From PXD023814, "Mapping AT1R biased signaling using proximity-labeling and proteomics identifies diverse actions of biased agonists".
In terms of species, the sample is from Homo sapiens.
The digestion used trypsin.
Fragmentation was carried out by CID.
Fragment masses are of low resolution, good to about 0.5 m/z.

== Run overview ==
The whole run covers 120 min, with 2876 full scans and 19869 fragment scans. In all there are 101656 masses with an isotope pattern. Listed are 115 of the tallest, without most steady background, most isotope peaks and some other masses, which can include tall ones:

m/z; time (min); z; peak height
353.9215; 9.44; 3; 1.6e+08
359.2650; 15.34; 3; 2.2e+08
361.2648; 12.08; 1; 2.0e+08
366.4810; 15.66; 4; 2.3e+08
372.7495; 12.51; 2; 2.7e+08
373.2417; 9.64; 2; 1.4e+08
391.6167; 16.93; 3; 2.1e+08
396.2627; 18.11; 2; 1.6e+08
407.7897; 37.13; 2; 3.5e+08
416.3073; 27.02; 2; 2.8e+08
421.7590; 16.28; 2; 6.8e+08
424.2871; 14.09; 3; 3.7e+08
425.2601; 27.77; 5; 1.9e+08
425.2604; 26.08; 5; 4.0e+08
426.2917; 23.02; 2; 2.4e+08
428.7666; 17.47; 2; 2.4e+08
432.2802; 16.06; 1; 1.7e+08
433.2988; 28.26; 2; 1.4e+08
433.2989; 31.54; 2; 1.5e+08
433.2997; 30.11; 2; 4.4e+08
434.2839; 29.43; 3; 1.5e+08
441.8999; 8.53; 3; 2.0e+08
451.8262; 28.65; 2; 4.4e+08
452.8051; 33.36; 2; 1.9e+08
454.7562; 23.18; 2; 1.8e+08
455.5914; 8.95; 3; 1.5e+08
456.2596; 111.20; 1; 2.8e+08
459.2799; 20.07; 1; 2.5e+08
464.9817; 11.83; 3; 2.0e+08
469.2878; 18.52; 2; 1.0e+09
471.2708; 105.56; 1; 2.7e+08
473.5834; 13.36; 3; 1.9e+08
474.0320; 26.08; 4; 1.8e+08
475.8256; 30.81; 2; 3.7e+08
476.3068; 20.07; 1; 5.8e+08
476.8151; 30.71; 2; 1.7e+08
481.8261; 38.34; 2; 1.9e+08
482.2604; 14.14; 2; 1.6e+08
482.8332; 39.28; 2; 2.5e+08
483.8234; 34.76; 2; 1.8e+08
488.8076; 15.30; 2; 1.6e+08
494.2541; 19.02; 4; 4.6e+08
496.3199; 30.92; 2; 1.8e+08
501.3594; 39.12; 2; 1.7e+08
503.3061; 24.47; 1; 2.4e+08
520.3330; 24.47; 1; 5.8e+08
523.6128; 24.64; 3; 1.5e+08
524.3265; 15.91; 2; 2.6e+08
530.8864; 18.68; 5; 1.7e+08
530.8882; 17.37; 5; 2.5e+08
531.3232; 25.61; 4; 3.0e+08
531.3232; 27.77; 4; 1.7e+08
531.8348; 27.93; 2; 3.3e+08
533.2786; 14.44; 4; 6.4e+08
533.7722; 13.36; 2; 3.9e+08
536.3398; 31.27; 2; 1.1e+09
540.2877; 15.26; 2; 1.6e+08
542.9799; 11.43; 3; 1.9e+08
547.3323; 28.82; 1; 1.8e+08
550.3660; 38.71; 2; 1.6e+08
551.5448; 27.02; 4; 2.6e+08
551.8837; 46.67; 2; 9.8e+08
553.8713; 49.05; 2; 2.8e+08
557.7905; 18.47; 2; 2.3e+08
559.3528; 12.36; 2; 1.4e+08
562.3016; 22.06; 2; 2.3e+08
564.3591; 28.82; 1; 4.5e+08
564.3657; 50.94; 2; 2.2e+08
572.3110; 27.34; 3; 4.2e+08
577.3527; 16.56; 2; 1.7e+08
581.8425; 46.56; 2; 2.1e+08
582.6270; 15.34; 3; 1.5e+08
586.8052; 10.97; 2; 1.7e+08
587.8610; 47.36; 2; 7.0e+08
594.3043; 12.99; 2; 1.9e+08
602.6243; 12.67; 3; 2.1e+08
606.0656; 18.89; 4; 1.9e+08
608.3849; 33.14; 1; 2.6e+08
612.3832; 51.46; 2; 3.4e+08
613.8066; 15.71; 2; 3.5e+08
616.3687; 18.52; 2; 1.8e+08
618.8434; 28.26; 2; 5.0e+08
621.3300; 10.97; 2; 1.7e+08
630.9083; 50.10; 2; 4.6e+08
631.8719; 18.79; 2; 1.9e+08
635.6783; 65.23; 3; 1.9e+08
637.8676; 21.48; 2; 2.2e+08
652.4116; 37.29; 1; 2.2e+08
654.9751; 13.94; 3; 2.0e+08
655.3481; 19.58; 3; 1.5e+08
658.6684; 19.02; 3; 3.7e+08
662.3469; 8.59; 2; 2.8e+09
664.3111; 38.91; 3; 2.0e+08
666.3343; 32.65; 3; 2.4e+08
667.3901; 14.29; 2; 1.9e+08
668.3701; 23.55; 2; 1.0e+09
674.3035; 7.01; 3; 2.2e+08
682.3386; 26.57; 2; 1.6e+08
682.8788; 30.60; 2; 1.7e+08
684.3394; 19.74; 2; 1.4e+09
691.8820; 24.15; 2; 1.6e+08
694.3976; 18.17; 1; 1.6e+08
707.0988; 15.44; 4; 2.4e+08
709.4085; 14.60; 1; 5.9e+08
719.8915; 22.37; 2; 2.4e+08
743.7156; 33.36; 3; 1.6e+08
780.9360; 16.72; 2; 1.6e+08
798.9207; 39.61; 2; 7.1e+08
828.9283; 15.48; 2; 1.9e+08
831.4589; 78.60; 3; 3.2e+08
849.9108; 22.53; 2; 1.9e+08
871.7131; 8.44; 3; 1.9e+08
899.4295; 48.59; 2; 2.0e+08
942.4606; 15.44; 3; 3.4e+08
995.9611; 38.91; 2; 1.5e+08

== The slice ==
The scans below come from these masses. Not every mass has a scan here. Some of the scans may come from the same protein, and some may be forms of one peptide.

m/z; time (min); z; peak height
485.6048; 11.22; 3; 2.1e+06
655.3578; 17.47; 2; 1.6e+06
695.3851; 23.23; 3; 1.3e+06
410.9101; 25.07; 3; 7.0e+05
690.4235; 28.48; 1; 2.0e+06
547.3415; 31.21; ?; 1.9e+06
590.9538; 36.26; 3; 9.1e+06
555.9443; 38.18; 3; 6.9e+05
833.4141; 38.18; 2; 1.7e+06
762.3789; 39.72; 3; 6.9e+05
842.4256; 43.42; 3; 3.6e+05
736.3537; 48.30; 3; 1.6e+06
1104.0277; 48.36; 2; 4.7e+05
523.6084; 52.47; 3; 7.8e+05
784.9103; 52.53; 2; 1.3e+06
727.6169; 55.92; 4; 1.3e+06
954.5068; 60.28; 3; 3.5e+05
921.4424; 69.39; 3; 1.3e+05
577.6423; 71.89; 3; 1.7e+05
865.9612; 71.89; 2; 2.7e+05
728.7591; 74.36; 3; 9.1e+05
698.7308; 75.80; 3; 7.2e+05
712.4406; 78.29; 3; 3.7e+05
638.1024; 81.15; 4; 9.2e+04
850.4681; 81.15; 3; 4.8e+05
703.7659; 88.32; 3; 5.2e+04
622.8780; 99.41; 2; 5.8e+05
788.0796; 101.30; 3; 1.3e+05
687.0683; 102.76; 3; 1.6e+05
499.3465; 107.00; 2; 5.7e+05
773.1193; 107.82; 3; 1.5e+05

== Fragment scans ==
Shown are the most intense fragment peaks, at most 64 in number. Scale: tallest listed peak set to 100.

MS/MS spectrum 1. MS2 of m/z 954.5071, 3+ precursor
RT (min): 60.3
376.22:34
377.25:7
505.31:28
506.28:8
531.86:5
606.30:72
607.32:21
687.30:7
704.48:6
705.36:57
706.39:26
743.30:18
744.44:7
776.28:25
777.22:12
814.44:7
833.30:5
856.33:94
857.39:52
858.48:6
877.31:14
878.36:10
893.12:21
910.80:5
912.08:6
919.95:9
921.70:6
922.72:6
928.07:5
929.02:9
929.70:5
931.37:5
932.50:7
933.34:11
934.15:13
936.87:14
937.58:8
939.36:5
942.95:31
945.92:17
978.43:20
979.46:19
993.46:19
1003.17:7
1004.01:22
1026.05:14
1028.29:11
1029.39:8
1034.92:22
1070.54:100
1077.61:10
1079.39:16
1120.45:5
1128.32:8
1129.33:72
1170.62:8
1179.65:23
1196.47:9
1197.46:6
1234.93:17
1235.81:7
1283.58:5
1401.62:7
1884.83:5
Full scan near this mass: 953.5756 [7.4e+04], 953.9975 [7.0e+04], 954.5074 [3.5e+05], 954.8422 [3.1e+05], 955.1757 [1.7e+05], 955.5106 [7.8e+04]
Fragment annotation: y1 376.22; y2 505.31; y3 606.30; y4 705.36; y5 776.28; y6 877.31; y7 978.43; y8 1077.61; y13++ 833.30; b5 743.30; b6 856.33; b10 1196.47; b15++ 893.12; b16++ 942.95; b17++ 993.46; b20++ 1128.32; y4-H2O 687.30; y16-H2O++ 945.92; b16-H2O++ 933.34; b18-H2O++ or b18-NH3++ 1034.92; b19++ or b9-H2O 1079.39; y1 iso1 377.25; y2 iso1 506.28; y3 iso1 607.32; y4 iso1 706.39; b5 iso1 744.44; y5 iso1 777.22; b6 iso1 857.39; y6 iso1 878.36; b10 iso1 1197.46
Candidates:
* [+229.1629]-SSPELLPSGVTDENEVTTAVTEK[+229.1629] (99%)
Source protein: Epidermal growth factor receptor substrate 15 (EPS15, P42566)

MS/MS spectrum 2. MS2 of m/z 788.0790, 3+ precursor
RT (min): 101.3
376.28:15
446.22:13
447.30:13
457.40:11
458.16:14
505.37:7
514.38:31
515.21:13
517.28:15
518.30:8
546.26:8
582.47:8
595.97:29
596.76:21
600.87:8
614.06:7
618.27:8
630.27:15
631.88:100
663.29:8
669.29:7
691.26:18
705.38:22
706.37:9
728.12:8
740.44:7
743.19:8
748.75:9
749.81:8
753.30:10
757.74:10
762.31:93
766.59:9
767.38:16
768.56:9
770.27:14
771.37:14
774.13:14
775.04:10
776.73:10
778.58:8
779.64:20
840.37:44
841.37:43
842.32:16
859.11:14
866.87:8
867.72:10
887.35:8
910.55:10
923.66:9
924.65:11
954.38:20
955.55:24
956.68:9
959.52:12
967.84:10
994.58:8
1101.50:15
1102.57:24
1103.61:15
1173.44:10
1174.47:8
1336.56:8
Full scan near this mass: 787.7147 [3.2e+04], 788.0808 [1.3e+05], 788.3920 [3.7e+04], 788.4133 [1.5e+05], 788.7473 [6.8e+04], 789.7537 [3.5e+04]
Fragment annotation: y4 446.22; y5 517.28; y6 630.27; y8 840.37; y9 954.38; y10 1101.50; b4 728.12; b6++ 514.38; b10++ 762.31; b13++ 923.66; b2-H2O or b5++ 458.16
Candidates:
* [+229.1629]-DMHDWLYAFNPLLAGTIR (99%)
Source protein: Kinesin-like protein KIF1A (KIF1A, Q12756)

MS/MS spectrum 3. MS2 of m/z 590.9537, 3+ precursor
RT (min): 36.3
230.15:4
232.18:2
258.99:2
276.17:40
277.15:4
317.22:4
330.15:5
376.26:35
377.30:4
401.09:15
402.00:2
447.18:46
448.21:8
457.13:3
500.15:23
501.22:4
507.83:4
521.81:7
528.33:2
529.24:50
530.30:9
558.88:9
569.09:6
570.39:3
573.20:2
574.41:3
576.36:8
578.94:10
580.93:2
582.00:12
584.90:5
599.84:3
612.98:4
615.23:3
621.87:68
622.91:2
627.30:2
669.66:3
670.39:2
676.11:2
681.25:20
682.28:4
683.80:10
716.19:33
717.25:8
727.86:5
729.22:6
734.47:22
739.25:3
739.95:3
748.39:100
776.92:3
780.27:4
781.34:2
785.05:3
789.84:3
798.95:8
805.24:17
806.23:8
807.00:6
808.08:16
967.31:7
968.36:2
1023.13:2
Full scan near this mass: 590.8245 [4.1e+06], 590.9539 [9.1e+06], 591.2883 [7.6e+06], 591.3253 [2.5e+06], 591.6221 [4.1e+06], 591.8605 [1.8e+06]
Fragment annotation: none made
Candidates: none found

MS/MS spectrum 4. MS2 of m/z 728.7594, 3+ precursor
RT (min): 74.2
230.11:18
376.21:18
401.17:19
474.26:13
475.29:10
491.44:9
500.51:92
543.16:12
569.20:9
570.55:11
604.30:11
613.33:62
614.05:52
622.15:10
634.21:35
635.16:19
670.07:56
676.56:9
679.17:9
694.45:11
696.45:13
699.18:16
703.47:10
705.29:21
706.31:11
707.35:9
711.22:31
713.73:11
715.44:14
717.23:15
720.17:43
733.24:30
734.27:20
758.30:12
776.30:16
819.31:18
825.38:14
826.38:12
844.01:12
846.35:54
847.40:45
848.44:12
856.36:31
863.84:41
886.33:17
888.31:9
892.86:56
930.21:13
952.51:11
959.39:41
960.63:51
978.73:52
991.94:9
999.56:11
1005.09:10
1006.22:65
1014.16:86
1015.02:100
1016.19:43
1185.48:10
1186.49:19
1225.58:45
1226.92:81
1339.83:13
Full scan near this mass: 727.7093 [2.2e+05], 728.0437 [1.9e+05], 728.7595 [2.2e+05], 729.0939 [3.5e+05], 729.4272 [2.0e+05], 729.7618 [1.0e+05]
Fragment annotation: y3 401.17; y4 758.30; y5 886.33; y6 999.56; y8 1225.58; y8++ 613.33; y9++ 670.07; y11++ 776.30; y12++ 856.36; b2 474.26; b3 634.21; b4 733.24; b5 846.35; b6 959.39; b8 1185.48; b10++ 713.73; b11++ 892.86; y8-H2O++ 604.30
Candidates:
* [+229.1629]-PFC[+57.0215]VILPEIQK[+229.1629]PER (99%)
Source protein: Protein transport protein Sec61 subunit alpha isoform 1 (SEC61A1, P61619)

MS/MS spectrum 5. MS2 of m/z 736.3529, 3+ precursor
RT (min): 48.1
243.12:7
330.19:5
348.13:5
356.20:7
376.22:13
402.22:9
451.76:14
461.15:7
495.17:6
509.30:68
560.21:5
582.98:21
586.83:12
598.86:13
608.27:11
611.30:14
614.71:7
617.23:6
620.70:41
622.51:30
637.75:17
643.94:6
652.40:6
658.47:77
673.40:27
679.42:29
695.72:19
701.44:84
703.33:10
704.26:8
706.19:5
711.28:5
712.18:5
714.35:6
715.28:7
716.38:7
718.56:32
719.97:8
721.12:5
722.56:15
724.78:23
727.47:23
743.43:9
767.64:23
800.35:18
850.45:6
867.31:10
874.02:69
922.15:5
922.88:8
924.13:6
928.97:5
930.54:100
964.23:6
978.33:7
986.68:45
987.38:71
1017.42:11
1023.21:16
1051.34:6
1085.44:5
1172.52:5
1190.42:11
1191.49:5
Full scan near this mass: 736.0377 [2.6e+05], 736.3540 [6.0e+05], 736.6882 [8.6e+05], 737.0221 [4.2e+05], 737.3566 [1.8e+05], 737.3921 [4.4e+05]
Fragment annotation: y3 348.13; y4 461.15; y5 608.27; y6 722.56; y7 850.45; y10 1190.42; b3 617.23; b5++ 402.22; b6++ 451.76; b7 1017.42; b7++ 509.30; b9++ 622.51; b10++ 679.42; b11++ 743.43; b12++ 800.35; b13++ 874.02; b14++ 930.54; b15++ 987.38; y3-H2O 330.19; y10-H2O 1172.52; y10 iso1 1191.49
Candidates:
* [+229.1629]-SHYADVDPENQNFLLES (99%)
Source protein: Sodium-coupled neutral amino acid symporter 2 (SLC38A2, Q96QD8)

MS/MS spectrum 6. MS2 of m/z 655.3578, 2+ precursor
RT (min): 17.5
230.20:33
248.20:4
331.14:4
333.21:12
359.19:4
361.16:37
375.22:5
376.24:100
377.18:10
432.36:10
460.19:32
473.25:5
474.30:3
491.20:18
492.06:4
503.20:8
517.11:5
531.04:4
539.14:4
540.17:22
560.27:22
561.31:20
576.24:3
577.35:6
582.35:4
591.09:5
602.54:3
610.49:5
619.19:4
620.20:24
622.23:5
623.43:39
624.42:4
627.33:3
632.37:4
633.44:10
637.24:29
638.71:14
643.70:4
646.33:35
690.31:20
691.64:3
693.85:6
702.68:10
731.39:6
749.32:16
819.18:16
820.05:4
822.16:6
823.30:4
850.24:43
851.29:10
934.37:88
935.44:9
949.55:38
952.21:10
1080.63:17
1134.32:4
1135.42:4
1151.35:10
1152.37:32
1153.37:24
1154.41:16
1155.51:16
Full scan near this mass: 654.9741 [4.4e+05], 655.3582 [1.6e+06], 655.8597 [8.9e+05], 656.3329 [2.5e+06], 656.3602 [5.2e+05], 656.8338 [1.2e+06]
Fragment annotation: y1 376.24; y2 491.20; y3 620.20; y4 749.32; y4++ 375.22; b1 377.18; b3 561.31; b4 690.31; b6 934.37; y1-NH3 359.19; y4-H2O 731.39; parent-H2O++ 646.33; y2 iso1 492.06; b6 iso1 935.44
Candidates:
* [+229.1629]-M[+15.9949]LAEEDK[+229.1629] (99%)
Source protein: Golgin subfamily A member 4 (GOLGA4, Q13439)

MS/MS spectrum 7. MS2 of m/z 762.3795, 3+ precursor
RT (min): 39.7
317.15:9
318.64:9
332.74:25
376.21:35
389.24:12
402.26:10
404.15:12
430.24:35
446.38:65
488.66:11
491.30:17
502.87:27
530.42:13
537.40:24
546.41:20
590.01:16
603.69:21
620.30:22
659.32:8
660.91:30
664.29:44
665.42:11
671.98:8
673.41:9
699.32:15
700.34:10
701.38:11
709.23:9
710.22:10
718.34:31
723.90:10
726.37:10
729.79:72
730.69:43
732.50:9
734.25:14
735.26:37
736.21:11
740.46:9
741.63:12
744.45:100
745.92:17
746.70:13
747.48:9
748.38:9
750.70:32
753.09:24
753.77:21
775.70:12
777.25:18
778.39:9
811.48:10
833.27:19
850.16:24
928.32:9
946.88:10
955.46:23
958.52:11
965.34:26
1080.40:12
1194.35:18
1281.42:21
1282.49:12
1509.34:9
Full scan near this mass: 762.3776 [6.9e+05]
Fragment annotation: y1 376.21; y2 491.30; y3 620.30; y4 735.26; y5 850.16; y6 965.34; y7 1080.40; y8 1194.35; y9 1281.42; y12++ 811.48; y14++ 928.32; b1 317.15; b2 430.24; b4 664.29; b4++ 332.74; b5 777.25; b5++ 389.24; b6++ 446.38; b7++ 502.87; b8++ 546.41; b10++ 660.91; b11++ 718.34; b12++ 775.70; b15++ 955.46; y11-H2O++ 745.92; b8-H2O++ 537.40; b11-H2O++ 709.23; a2 402.26; b13++ or y5-NH3 833.27; b4 iso1 665.42; y4 iso1 736.21; b5 iso1 778.39; y9 iso1 1282.49
Candidates:
* [+229.1629]-SIPHINLSNDDDDEDK[+229.1629] (99%)
Source protein: Lymphokine-activated killer T-cell-originated protein kinase (PBK, Q96KB5)

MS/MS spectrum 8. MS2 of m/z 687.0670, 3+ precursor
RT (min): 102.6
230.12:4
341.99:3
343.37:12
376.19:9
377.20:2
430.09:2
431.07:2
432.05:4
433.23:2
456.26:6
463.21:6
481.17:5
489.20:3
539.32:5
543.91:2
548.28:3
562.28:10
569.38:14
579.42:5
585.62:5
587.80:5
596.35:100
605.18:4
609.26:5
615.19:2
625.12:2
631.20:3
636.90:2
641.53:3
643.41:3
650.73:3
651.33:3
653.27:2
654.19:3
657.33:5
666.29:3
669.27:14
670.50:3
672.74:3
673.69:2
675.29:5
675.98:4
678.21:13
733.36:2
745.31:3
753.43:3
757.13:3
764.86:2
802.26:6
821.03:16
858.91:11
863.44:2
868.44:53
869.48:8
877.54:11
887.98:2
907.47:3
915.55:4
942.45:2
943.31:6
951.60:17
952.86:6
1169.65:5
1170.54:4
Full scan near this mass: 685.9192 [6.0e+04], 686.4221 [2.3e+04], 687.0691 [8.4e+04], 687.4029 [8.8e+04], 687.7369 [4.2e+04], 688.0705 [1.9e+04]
Fragment annotation: none made
Candidates: unidentified

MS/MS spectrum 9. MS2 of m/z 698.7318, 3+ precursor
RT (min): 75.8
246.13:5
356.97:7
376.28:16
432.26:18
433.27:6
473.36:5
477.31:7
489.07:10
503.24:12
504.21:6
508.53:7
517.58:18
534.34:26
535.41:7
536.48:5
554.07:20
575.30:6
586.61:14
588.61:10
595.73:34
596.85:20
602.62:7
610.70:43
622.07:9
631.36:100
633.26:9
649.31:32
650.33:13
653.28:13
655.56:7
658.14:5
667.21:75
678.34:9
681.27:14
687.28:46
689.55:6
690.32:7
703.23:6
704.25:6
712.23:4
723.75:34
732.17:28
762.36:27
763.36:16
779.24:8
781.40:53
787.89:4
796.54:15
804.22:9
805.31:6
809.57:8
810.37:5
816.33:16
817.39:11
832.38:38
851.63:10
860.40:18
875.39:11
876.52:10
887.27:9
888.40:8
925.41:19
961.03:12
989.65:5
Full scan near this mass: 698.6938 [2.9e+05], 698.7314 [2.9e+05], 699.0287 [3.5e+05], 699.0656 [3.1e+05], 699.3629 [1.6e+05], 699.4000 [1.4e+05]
Fragment annotation: y1 376.28; y2 477.31; y3 534.34; y4 649.31; y5 762.36; b3 575.30; b4 712.23; b4++ 356.97; b6++ 489.07; b7++ 517.58; b9++ 667.21; b10++ 723.75; b11++ 781.40; b12++ 809.57; b13++ 860.40; y4-H2O 631.36; y9++ or b8++ 610.70; b5 or y6 875.39; y3 iso1 535.41; y4 iso1 650.33; y5 iso1 763.36
Candidates:
* [+229.1629]-VFVHYTGWLLDGTK[+229.1629] (99%)
Source protein: Peptidyl-prolyl cis-trans isomerase FKBP4 (FKBP4, Q02790)

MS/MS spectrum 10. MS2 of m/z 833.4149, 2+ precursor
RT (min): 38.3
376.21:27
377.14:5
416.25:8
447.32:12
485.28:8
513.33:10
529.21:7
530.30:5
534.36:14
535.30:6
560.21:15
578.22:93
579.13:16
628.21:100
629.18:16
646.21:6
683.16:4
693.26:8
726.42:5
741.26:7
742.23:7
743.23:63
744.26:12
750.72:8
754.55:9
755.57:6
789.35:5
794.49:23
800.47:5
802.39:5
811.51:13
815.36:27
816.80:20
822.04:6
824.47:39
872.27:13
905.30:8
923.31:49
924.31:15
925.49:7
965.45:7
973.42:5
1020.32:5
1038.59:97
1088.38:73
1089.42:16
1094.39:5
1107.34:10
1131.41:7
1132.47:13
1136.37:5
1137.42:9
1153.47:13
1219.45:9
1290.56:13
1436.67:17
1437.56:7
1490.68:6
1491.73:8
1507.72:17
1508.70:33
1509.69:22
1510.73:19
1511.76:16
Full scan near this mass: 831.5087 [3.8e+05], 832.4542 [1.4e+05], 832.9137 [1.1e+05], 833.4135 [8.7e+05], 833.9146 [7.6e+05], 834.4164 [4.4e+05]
Fragment annotation: y1 376.21; y2 447.32; y3 578.22; y4 693.26; y5 794.49; y6 923.31; y7 1038.59; y8 1153.47; b2 513.33; b3 628.21; b4 743.23; b5 872.27; b6 973.42; b7 1088.38; b8 1219.45; b9 1290.56; y3-H2O 560.21; y6-H2O 905.30; y7-H2O 1020.32; y8-NH3 1136.37; a2 485.28; parent-H2O++ 824.47; y1 iso1 377.14; y3 iso1 579.13; b3 iso1 629.18; b4 iso1 744.26; y6 iso1 924.31; b7 iso1 1089.42
Candidates:
* [+229.1629]-PWDDETDMAK[+229.1629] (99%)
Source protein: Elongation factor 1-beta (EEF1B2, P24534)

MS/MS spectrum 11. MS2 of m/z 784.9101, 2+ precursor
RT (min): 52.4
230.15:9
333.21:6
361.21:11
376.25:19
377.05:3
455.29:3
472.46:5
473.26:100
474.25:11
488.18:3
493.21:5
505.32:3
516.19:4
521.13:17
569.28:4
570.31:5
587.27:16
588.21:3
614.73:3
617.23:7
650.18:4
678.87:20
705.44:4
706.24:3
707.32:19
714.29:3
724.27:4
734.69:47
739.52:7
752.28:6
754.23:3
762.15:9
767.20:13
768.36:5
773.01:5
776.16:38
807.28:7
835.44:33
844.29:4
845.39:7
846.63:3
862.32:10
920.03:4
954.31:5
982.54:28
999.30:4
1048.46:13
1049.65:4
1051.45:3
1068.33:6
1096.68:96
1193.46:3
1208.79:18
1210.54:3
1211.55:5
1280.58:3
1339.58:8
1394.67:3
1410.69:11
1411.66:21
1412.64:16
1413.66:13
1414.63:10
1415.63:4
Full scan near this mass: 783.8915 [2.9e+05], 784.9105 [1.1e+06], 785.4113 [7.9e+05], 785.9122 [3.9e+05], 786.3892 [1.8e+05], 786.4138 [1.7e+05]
Fragment annotation: y1 376.25; y2 473.26; y3 587.27; y4 734.69; y5 862.32; y6 1048.46; y7 1208.79; b1 361.21; b2 521.13; b3 707.32; b4 835.44; b5 982.54; b6 1096.68; b7 1193.46; y2-H2O 455.29; y3-H2O 569.28; y3-NH3 570.31; y5-NH3 845.39; a1 333.21; a2 493.21; parent-H2O++ 776.16; y2 iso1 474.25; y3 iso1 588.21; y6 iso1 1049.65
Candidates:
* [+229.1629]-MC[+57.0215]WQFNPK[+229.1629] (99%)
Source protein: Insulin receptor (INSR, P06213)

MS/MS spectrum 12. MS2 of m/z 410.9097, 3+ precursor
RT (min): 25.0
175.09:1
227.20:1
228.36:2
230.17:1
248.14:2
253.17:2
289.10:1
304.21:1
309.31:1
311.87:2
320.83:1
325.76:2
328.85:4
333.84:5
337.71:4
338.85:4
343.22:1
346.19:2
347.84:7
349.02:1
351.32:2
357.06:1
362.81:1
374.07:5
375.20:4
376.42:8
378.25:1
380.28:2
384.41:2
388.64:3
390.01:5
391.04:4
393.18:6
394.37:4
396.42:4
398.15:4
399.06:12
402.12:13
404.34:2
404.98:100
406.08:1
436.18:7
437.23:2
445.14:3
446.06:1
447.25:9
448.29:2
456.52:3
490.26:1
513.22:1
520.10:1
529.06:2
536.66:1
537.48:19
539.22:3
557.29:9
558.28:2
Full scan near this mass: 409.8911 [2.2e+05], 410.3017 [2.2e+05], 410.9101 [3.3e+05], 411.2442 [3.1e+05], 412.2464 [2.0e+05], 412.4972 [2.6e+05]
Fragment annotation: y4 537.48; y5++ 337.71; b2 456.52; b3 557.29; b4++ 347.84; parent-H2O+++ 404.98; b3 iso1 558.28
Candidates:
* [+229.1629]-LLTHTFNR (99%)
Source protein: Kinesin-like protein KIF1A (KIF1A, Q12756) (or a close relative)

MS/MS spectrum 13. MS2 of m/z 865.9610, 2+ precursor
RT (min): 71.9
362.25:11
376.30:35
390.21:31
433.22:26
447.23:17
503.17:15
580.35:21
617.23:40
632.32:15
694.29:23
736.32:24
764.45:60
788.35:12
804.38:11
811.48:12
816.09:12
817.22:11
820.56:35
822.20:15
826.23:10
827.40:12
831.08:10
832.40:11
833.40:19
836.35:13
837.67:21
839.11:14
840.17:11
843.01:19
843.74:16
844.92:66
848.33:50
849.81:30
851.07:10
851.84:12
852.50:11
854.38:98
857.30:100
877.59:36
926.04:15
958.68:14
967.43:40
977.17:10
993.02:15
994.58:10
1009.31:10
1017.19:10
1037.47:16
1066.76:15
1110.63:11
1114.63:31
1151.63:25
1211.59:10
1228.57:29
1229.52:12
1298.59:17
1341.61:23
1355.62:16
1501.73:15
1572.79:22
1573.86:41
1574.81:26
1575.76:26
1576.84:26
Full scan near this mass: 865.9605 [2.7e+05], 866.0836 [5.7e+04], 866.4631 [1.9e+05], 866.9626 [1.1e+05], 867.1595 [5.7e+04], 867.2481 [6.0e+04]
Fragment annotation: y1 376.30; y2 433.22; y3 580.35; y4 694.29; y5 854.38; y6 967.43; y7 1114.63; y8 1228.57; y9 1341.61; b1 390.21; b2 503.17; b3 617.23; b4 764.45; b5 877.59; b6 1037.47; b7 1151.63; b8 1298.59; b9 1355.62; y8-NH3 1211.59; a1 362.25; a4 736.32; parent-H2O++ 857.30; y8 iso1 1229.52
Candidates:
* [+229.1629]-C[+57.0215]LNFLC[+57.0215]NFGK[+229.1629] (99%)
Source protein: Integrin alpha-4 (ITGA4, P13612)

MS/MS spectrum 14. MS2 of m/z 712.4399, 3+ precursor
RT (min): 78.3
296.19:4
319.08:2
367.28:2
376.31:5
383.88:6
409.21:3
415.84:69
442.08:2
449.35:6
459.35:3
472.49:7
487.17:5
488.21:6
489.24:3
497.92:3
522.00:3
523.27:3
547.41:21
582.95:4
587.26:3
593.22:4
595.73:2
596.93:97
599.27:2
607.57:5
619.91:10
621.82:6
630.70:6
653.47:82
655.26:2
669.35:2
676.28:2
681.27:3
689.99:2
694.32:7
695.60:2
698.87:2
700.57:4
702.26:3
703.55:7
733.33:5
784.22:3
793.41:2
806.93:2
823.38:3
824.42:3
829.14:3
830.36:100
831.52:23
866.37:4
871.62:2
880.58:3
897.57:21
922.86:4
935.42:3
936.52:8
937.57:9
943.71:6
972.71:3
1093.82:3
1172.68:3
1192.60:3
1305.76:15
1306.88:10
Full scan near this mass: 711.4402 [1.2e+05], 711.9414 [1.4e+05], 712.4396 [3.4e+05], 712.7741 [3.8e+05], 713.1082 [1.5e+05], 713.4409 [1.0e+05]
Fragment annotation: y1 376.31; y2 523.27; y4 733.33; y5 830.36; y5++ 415.84; y6 943.71; y7++ 522.00; y9++ 619.91; b6 897.57; b7++ 497.92; b8 1093.82; b8++ 547.41; b9 1192.60; b9++ 596.93; b10 1305.76; b10++ 653.47; y5 iso1 831.52; b10 iso1 1306.88
Candidates:
* [+229.1629]-LQGQQLPVVLPPIM[+15.9949]K[+229.1629] (99%)
Source protein: Intersectin-2 (ITSN2, Q9NZM3)

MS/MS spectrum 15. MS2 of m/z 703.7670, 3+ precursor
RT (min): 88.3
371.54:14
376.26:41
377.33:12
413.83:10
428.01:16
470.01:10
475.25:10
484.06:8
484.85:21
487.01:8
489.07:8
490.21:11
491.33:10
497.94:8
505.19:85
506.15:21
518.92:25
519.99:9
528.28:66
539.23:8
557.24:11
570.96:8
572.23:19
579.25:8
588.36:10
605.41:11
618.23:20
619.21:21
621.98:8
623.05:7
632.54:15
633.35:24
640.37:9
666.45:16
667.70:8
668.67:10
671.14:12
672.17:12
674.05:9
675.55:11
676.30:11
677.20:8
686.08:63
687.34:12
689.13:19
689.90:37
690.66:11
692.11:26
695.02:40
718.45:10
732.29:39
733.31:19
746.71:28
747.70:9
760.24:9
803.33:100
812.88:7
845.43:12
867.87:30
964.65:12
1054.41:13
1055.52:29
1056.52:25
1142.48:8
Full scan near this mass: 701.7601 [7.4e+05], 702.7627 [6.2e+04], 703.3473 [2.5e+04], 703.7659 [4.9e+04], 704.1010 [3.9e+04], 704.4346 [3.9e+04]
Fragment annotation: y1 376.26; y2 505.19; y3 618.23; y4 732.29; y5 845.43; y7 1055.52; y7++ 528.28; y8 1142.48; b7++ 484.06; b8 1054.41; b11++ 689.90; b13++ 803.33; b14++ 867.87; b7-H2O++ 475.25; y1 iso1 377.33; y2 iso1 506.15; y4 iso1 733.31
Candidates:
* [+229.1629]-FHGVAILSPLLNIEK[+229.1629] (99%)
Source protein: Centriolar coiled-coil protein of 110 kDa (CCP110, O43303)

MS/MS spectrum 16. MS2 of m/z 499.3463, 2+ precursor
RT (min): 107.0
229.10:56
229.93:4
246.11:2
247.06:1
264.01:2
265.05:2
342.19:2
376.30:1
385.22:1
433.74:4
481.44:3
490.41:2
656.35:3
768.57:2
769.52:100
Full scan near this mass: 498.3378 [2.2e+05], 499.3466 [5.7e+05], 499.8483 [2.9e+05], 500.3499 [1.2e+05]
Fragment annotation: y2 229.10; y3 342.19; b4 656.35; b5 769.52; parent-H2O++ 490.41
Candidates:
* [+229.1629]-LLSLLPL (45%)
* [+229.1629]-IISIIPL (15%)
The I/L forms fit the peaks equally well.
Source protein: Sodium-dependent multivitamin transporter (SLC5A6, Q9Y289) (or a close relative), if the peptide is right

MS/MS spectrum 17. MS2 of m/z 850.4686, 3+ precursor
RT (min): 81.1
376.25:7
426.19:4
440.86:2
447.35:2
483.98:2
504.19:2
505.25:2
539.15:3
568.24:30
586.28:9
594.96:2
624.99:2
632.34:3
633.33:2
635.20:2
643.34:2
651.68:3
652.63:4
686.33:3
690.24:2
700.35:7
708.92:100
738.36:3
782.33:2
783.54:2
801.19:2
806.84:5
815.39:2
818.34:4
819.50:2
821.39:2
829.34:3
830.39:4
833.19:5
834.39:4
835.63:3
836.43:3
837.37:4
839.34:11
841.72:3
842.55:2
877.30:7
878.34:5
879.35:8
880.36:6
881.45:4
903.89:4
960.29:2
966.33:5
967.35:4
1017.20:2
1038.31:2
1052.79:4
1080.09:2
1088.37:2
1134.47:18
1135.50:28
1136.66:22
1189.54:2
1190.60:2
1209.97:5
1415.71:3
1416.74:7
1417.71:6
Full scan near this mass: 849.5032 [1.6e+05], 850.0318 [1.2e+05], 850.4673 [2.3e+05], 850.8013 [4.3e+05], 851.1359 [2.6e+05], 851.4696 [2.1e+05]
Fragment annotation: y1 376.25; y4 782.33; y5 879.35; y6 966.33; y8 1134.47; y8++ 568.24; y13++ 837.37; b6 877.30; b10++ 651.68; b11 1415.71; b9-H2O++ or b9-NH3++ 586.28; y6 iso1 967.35
Candidates:
* [+229.1629]-SVLC[+57.0215]STPTINIPASPFMQK[+229.1629] (99%)
Source protein: Lymphokine-activated killer T-cell-originated protein kinase (PBK, Q96KB5)

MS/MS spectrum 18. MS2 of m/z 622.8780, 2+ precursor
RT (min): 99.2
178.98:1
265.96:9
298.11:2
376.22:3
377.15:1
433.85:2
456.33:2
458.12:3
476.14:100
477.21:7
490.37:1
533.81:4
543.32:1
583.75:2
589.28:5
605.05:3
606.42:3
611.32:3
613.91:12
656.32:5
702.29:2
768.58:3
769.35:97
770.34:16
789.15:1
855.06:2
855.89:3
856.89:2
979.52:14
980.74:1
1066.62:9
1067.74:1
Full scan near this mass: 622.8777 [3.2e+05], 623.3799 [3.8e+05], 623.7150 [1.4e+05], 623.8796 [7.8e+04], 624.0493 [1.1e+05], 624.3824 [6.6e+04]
Fragment annotation: y1 178.98; y2 265.96; y4 476.14; y5 589.28; b3 543.32; b4 656.32; b5 769.35; b7 979.52; b8 1066.62; y4-H2O 458.12; parent-H2O++ 613.91; y4 iso1 477.21; b5 iso1 770.34; b8 iso1 1067.74
Candidates:
* [+229.1629]-LLSLLPLSC[+57.0215] (99%)
Source protein: Sodium-dependent multivitamin transporter (SLC5A6, Q9Y289)

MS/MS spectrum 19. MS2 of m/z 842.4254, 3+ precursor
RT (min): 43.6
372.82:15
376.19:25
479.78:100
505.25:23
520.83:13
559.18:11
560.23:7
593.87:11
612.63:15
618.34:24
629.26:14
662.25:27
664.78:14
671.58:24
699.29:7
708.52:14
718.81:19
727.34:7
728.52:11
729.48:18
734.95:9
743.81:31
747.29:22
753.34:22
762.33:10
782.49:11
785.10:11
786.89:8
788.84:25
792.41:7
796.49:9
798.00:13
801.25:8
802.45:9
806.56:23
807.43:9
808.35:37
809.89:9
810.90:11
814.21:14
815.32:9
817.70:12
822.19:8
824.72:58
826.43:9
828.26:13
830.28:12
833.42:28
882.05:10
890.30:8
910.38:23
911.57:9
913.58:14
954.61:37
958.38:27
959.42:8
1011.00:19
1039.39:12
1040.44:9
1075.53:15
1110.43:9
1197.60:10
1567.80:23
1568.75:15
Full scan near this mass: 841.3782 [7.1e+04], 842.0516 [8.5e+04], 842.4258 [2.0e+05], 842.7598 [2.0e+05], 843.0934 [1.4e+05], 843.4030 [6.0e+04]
Fragment annotation: y1 376.19; y2 505.25; y3 618.34; y4 747.29; y5 910.38; y6 1039.39; y7 1110.43; y8 1197.60; y12 1567.80; b4++ 372.82; b6 958.38; b6++ 479.78; b8++ 593.87; b10++ 664.78; b11++ 708.52; b12++ 743.81; b13++ 808.35; b14++ 890.30; b15++ 954.61; b16++ 1011.00; b17++ 1075.53; b5-NH3 826.43; b11-H2O++ 699.29; b12-H2O++ 734.95; b3 or b9++ 629.26; y5 iso1 911.57; b6 iso1 959.42; y6 iso1 1040.44; y12 iso1 1568.75
Candidates:
* [+229.1629]-RNEDVDPMAASAEYELEK[+229.1629] (99%)
Source protein: Neurabin-2 (PPP1R9B, Q96SB3)

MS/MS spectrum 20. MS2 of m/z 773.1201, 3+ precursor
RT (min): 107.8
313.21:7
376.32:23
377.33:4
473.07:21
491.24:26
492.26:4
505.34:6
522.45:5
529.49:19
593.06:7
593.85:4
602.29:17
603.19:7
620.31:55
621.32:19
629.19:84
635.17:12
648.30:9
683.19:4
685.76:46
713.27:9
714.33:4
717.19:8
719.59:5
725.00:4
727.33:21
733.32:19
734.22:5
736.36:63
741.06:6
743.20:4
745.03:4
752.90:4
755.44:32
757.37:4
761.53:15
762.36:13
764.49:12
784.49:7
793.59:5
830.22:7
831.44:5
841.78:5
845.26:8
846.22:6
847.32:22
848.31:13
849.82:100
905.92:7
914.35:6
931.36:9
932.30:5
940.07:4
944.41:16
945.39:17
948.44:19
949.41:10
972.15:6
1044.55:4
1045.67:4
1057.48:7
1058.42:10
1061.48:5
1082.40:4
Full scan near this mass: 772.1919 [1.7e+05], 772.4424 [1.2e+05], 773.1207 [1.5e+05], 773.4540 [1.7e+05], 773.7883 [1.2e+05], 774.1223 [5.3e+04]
Fragment annotation: y1 376.32; y2 491.24; y3 620.31; y4 733.32; y5 847.32; y6 948.44; y7 1061.48; b3 635.17; b6 944.41; b7 1057.48; b9++ 629.19; b10++ 685.76; b11++ 736.36; b13++ 849.82; y3-H2O 602.29; y6-NH3 931.36; y1 iso1 377.33; y2 iso1 492.26; y3 iso1 621.32; y4 iso1 734.22; y5 iso1 848.31; y6-NH3 iso1 932.30; y6 iso1 949.41
Candidates:
* [+229.1629]-YELPLVIQALTNIEDK[+229.1629] (99%)
Source protein: Sodium-coupled neutral amino acid symporter 2 (SLC38A2, Q96QD8)

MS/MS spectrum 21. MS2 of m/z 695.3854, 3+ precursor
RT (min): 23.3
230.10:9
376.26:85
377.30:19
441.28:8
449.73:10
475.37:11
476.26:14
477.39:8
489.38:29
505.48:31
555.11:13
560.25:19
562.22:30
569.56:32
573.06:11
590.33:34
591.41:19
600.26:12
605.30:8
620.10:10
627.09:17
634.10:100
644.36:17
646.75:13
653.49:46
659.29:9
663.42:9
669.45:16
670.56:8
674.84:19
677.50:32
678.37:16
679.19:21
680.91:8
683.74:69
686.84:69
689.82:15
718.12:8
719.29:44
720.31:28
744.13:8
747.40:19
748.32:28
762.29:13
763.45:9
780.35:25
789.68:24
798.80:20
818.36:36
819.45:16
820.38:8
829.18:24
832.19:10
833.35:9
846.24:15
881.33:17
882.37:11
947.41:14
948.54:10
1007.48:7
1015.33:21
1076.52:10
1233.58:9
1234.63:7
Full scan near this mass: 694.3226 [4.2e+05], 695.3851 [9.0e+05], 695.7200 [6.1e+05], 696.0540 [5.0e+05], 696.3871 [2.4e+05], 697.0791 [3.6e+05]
Fragment annotation: y1 376.26; y2 489.38; y3 590.33; y4 719.29; y5 818.36; y6 947.41; b3 600.26; b6 881.33; b6++ 441.28; b7++ 505.48; b8++ 569.56; b9++ 634.10; b10++ 683.74; b11++ 748.32; b8-H2O++ 560.25; a4 659.29; y1 iso1 377.30; y5 iso1 819.45; b6 iso1 882.37; y6 iso1 948.54
Candidates:
* [+229.1629]-QIESGHQQEVETLK[+229.1629] (99%)
Source protein: Phosphatidylinositol-3,5-bisphosphate 3-phosphatase MTMR3 (MTMR3, Q13615)

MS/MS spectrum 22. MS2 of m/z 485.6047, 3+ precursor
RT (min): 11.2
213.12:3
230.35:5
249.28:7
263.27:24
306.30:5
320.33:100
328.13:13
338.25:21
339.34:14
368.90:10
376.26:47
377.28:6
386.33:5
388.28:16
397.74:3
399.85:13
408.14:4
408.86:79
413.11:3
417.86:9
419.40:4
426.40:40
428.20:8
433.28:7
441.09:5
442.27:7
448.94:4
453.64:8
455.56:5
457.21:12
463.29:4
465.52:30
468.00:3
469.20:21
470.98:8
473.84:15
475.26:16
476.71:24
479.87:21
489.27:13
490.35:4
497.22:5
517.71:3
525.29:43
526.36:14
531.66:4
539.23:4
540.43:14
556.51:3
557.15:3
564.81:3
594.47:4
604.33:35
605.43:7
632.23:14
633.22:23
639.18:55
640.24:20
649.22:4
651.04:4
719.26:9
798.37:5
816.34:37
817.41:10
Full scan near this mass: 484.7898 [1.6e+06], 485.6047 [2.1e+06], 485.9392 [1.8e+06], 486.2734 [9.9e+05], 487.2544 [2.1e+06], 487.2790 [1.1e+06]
Fragment annotation: y1 376.26; y2 489.27; y3 604.33; y5 816.34; y5++ 408.86; y6++ 465.52; b2 388.28; b3 525.29; b3++ 263.27; b4 639.18; b4++ 320.33; b5++ 368.90; b6++ 426.40; b8++ 540.43; y5-H2O++ 399.85; a3 497.22; y4 or b5-NH3 719.26; parent-H2O+++ 479.87; y1 iso1 377.28; y2 iso1 490.35; b3 iso1 526.36; y3 iso1 605.43; b4 iso1 640.24; y5 iso1 817.41
Candidates:
* [+229.1629]-SAHNPDDIK[+229.1629] (99%)
Source protein: Protein CASC3 (CASC3, O15234)

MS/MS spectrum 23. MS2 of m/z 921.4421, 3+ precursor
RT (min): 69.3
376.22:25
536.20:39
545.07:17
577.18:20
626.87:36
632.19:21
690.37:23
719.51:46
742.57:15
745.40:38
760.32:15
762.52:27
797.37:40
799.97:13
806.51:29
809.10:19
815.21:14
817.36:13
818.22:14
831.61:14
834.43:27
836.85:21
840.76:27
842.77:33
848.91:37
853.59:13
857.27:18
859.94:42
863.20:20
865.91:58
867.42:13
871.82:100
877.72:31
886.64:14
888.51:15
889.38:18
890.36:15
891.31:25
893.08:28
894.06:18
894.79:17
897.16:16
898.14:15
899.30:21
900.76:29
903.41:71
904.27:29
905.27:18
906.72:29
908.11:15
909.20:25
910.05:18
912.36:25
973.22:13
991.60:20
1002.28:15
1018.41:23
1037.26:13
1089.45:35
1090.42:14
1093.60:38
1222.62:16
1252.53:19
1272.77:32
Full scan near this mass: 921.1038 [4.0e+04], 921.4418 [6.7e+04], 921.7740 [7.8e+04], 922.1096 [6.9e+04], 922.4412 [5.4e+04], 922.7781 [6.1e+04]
Fragment annotation: y5 577.18; y6 690.37; b4 632.19; b5 745.40; b8 1018.41; b9 1089.45; b10 1252.53; b12++ 719.51; b14++ 806.51; b18++ 1037.26; b19++ 1093.60; b22++ 1272.77; b7-H2O 899.30; b14-H2O++ 797.37; b9 iso1 1090.42
Candidates:
* [+229.1629]-EAMALDGTAYQGSSSTC[+57.0215]ILQETSL (90%)
Source protein: Sodium-dependent multivitamin transporter (SLC5A6, Q9Y289)

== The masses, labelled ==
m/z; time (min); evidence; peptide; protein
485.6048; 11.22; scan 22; [+229.1629]-SAHNPDDIK[+229.1629]; CASC3
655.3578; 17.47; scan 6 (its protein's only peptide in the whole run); [+229.1629]-M[+15.9949]LAEEDK[+229.1629]; GOLGA4 (rests on one peptide)
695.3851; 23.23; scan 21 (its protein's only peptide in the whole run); [+229.1629]-QIESGHQQEVETLK[+229.1629]; MTMR3 (rests on one peptide)
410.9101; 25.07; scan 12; [+229.1629]-LLTHTFNR; KIF1A (or a close relative)
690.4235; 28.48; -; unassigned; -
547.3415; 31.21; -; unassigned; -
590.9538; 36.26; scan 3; unassigned; -
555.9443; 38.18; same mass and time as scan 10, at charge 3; [+229.1629]-PWDDETDMAK[+229.1629]; EEF1B2
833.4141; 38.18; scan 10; [+229.1629]-PWDDETDMAK[+229.1629]; EEF1B2
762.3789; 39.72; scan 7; [+229.1629]-SIPHINLSNDDDDEDK[+229.1629]; PBK
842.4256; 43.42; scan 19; [+229.1629]-RNEDVDPMAASAEYELEK[+229.1629]; PPP1R9B
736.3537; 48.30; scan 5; [+229.1629]-SHYADVDPENQNFLLES; SLC38A2
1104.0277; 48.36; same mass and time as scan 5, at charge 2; [+229.1629]-SHYADVDPENQNFLLES; SLC38A2
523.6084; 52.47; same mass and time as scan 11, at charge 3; [+229.1629]-MC[+57.0215]WQFNPK[+229.1629]; INSR
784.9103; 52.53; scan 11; [+229.1629]-MC[+57.0215]WQFNPK[+229.1629]; INSR
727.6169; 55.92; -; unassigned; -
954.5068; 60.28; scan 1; [+229.1629]-SSPELLPSGVTDENEVTTAVTEK[+229.1629]; EPS15
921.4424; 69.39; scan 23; [+229.1629]-EAMALDGTAYQGSSSTC[+57.0215]ILQETSL; SLC5A6
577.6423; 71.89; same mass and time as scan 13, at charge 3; [+229.1629]-C[+57.0215]LNFLC[+57.0215]NFGK[+229.1629]; ITGA4
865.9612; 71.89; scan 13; [+229.1629]-C[+57.0215]LNFLC[+57.0215]NFGK[+229.1629]; ITGA4
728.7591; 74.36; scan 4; [+229.1629]-PFC[+57.0215]VILPEIQK[+229.1629]PER; SEC61A1
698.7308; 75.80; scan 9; [+229.1629]-VFVHYTGWLLDGTK[+229.1629]; FKBP4
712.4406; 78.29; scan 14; [+229.1629]-LQGQQLPVVLPPIM[+15.9949]K[+229.1629]; ITSN2
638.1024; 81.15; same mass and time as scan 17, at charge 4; [+229.1629]-SVLC[+57.0215]STPTINIPASPFMQK[+229.1629]; PBK
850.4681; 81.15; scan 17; [+229.1629]-SVLC[+57.0215]STPTINIPASPFMQK[+229.1629]; PBK
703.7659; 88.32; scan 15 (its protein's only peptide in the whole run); [+229.1629]-FHGVAILSPLLNIEK[+229.1629]; CCP110 (rests on one peptide)
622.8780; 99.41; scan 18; [+229.1629]-LLSLLPLSC[+57.0215]; SLC5A6
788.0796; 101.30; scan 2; [+229.1629]-DMHDWLYAFNPLLAGTIR; KIF1A
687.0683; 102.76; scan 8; unassigned; -
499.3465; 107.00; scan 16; [+229.1629]-LLSLLPL (only a guess); SLC5A6 (or a close relative), if the peptide is right
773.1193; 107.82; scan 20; [+229.1629]-YELPLVIQALTNIEDK[+229.1629]; SLC38A2

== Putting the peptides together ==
- Scans 2 and 12: 2 peptides of Kinesin-like protein KIF1A (KIF1A, Q12756). These scans cover residues 1458-1465 and 1660-1677 of its 1690 residues. 1 of the peptides could also come from a close relative.
- Scans 5 and 20: 2 peptides of Sodium-coupled neutral amino acid symporter 2 (SLC38A2, Q96QD8). These scans cover residues 39-55 and 171-186 of its 506 residues.
- Scans 7 and 17: 2 peptides of Lymphokine-activated killer T-cell-originated protein kinase (PBK, Q96KB5). These scans cover residues 19-37 and 244-259 of its 322 residues.
- Scans 18 and 23: 2 peptides of Sodium-dependent multivitamin transporter (SLC5A6, Q9Y289). These scans cover residues 569-577 and 612-635 of its 635 residues. Scan 16 may belong here too.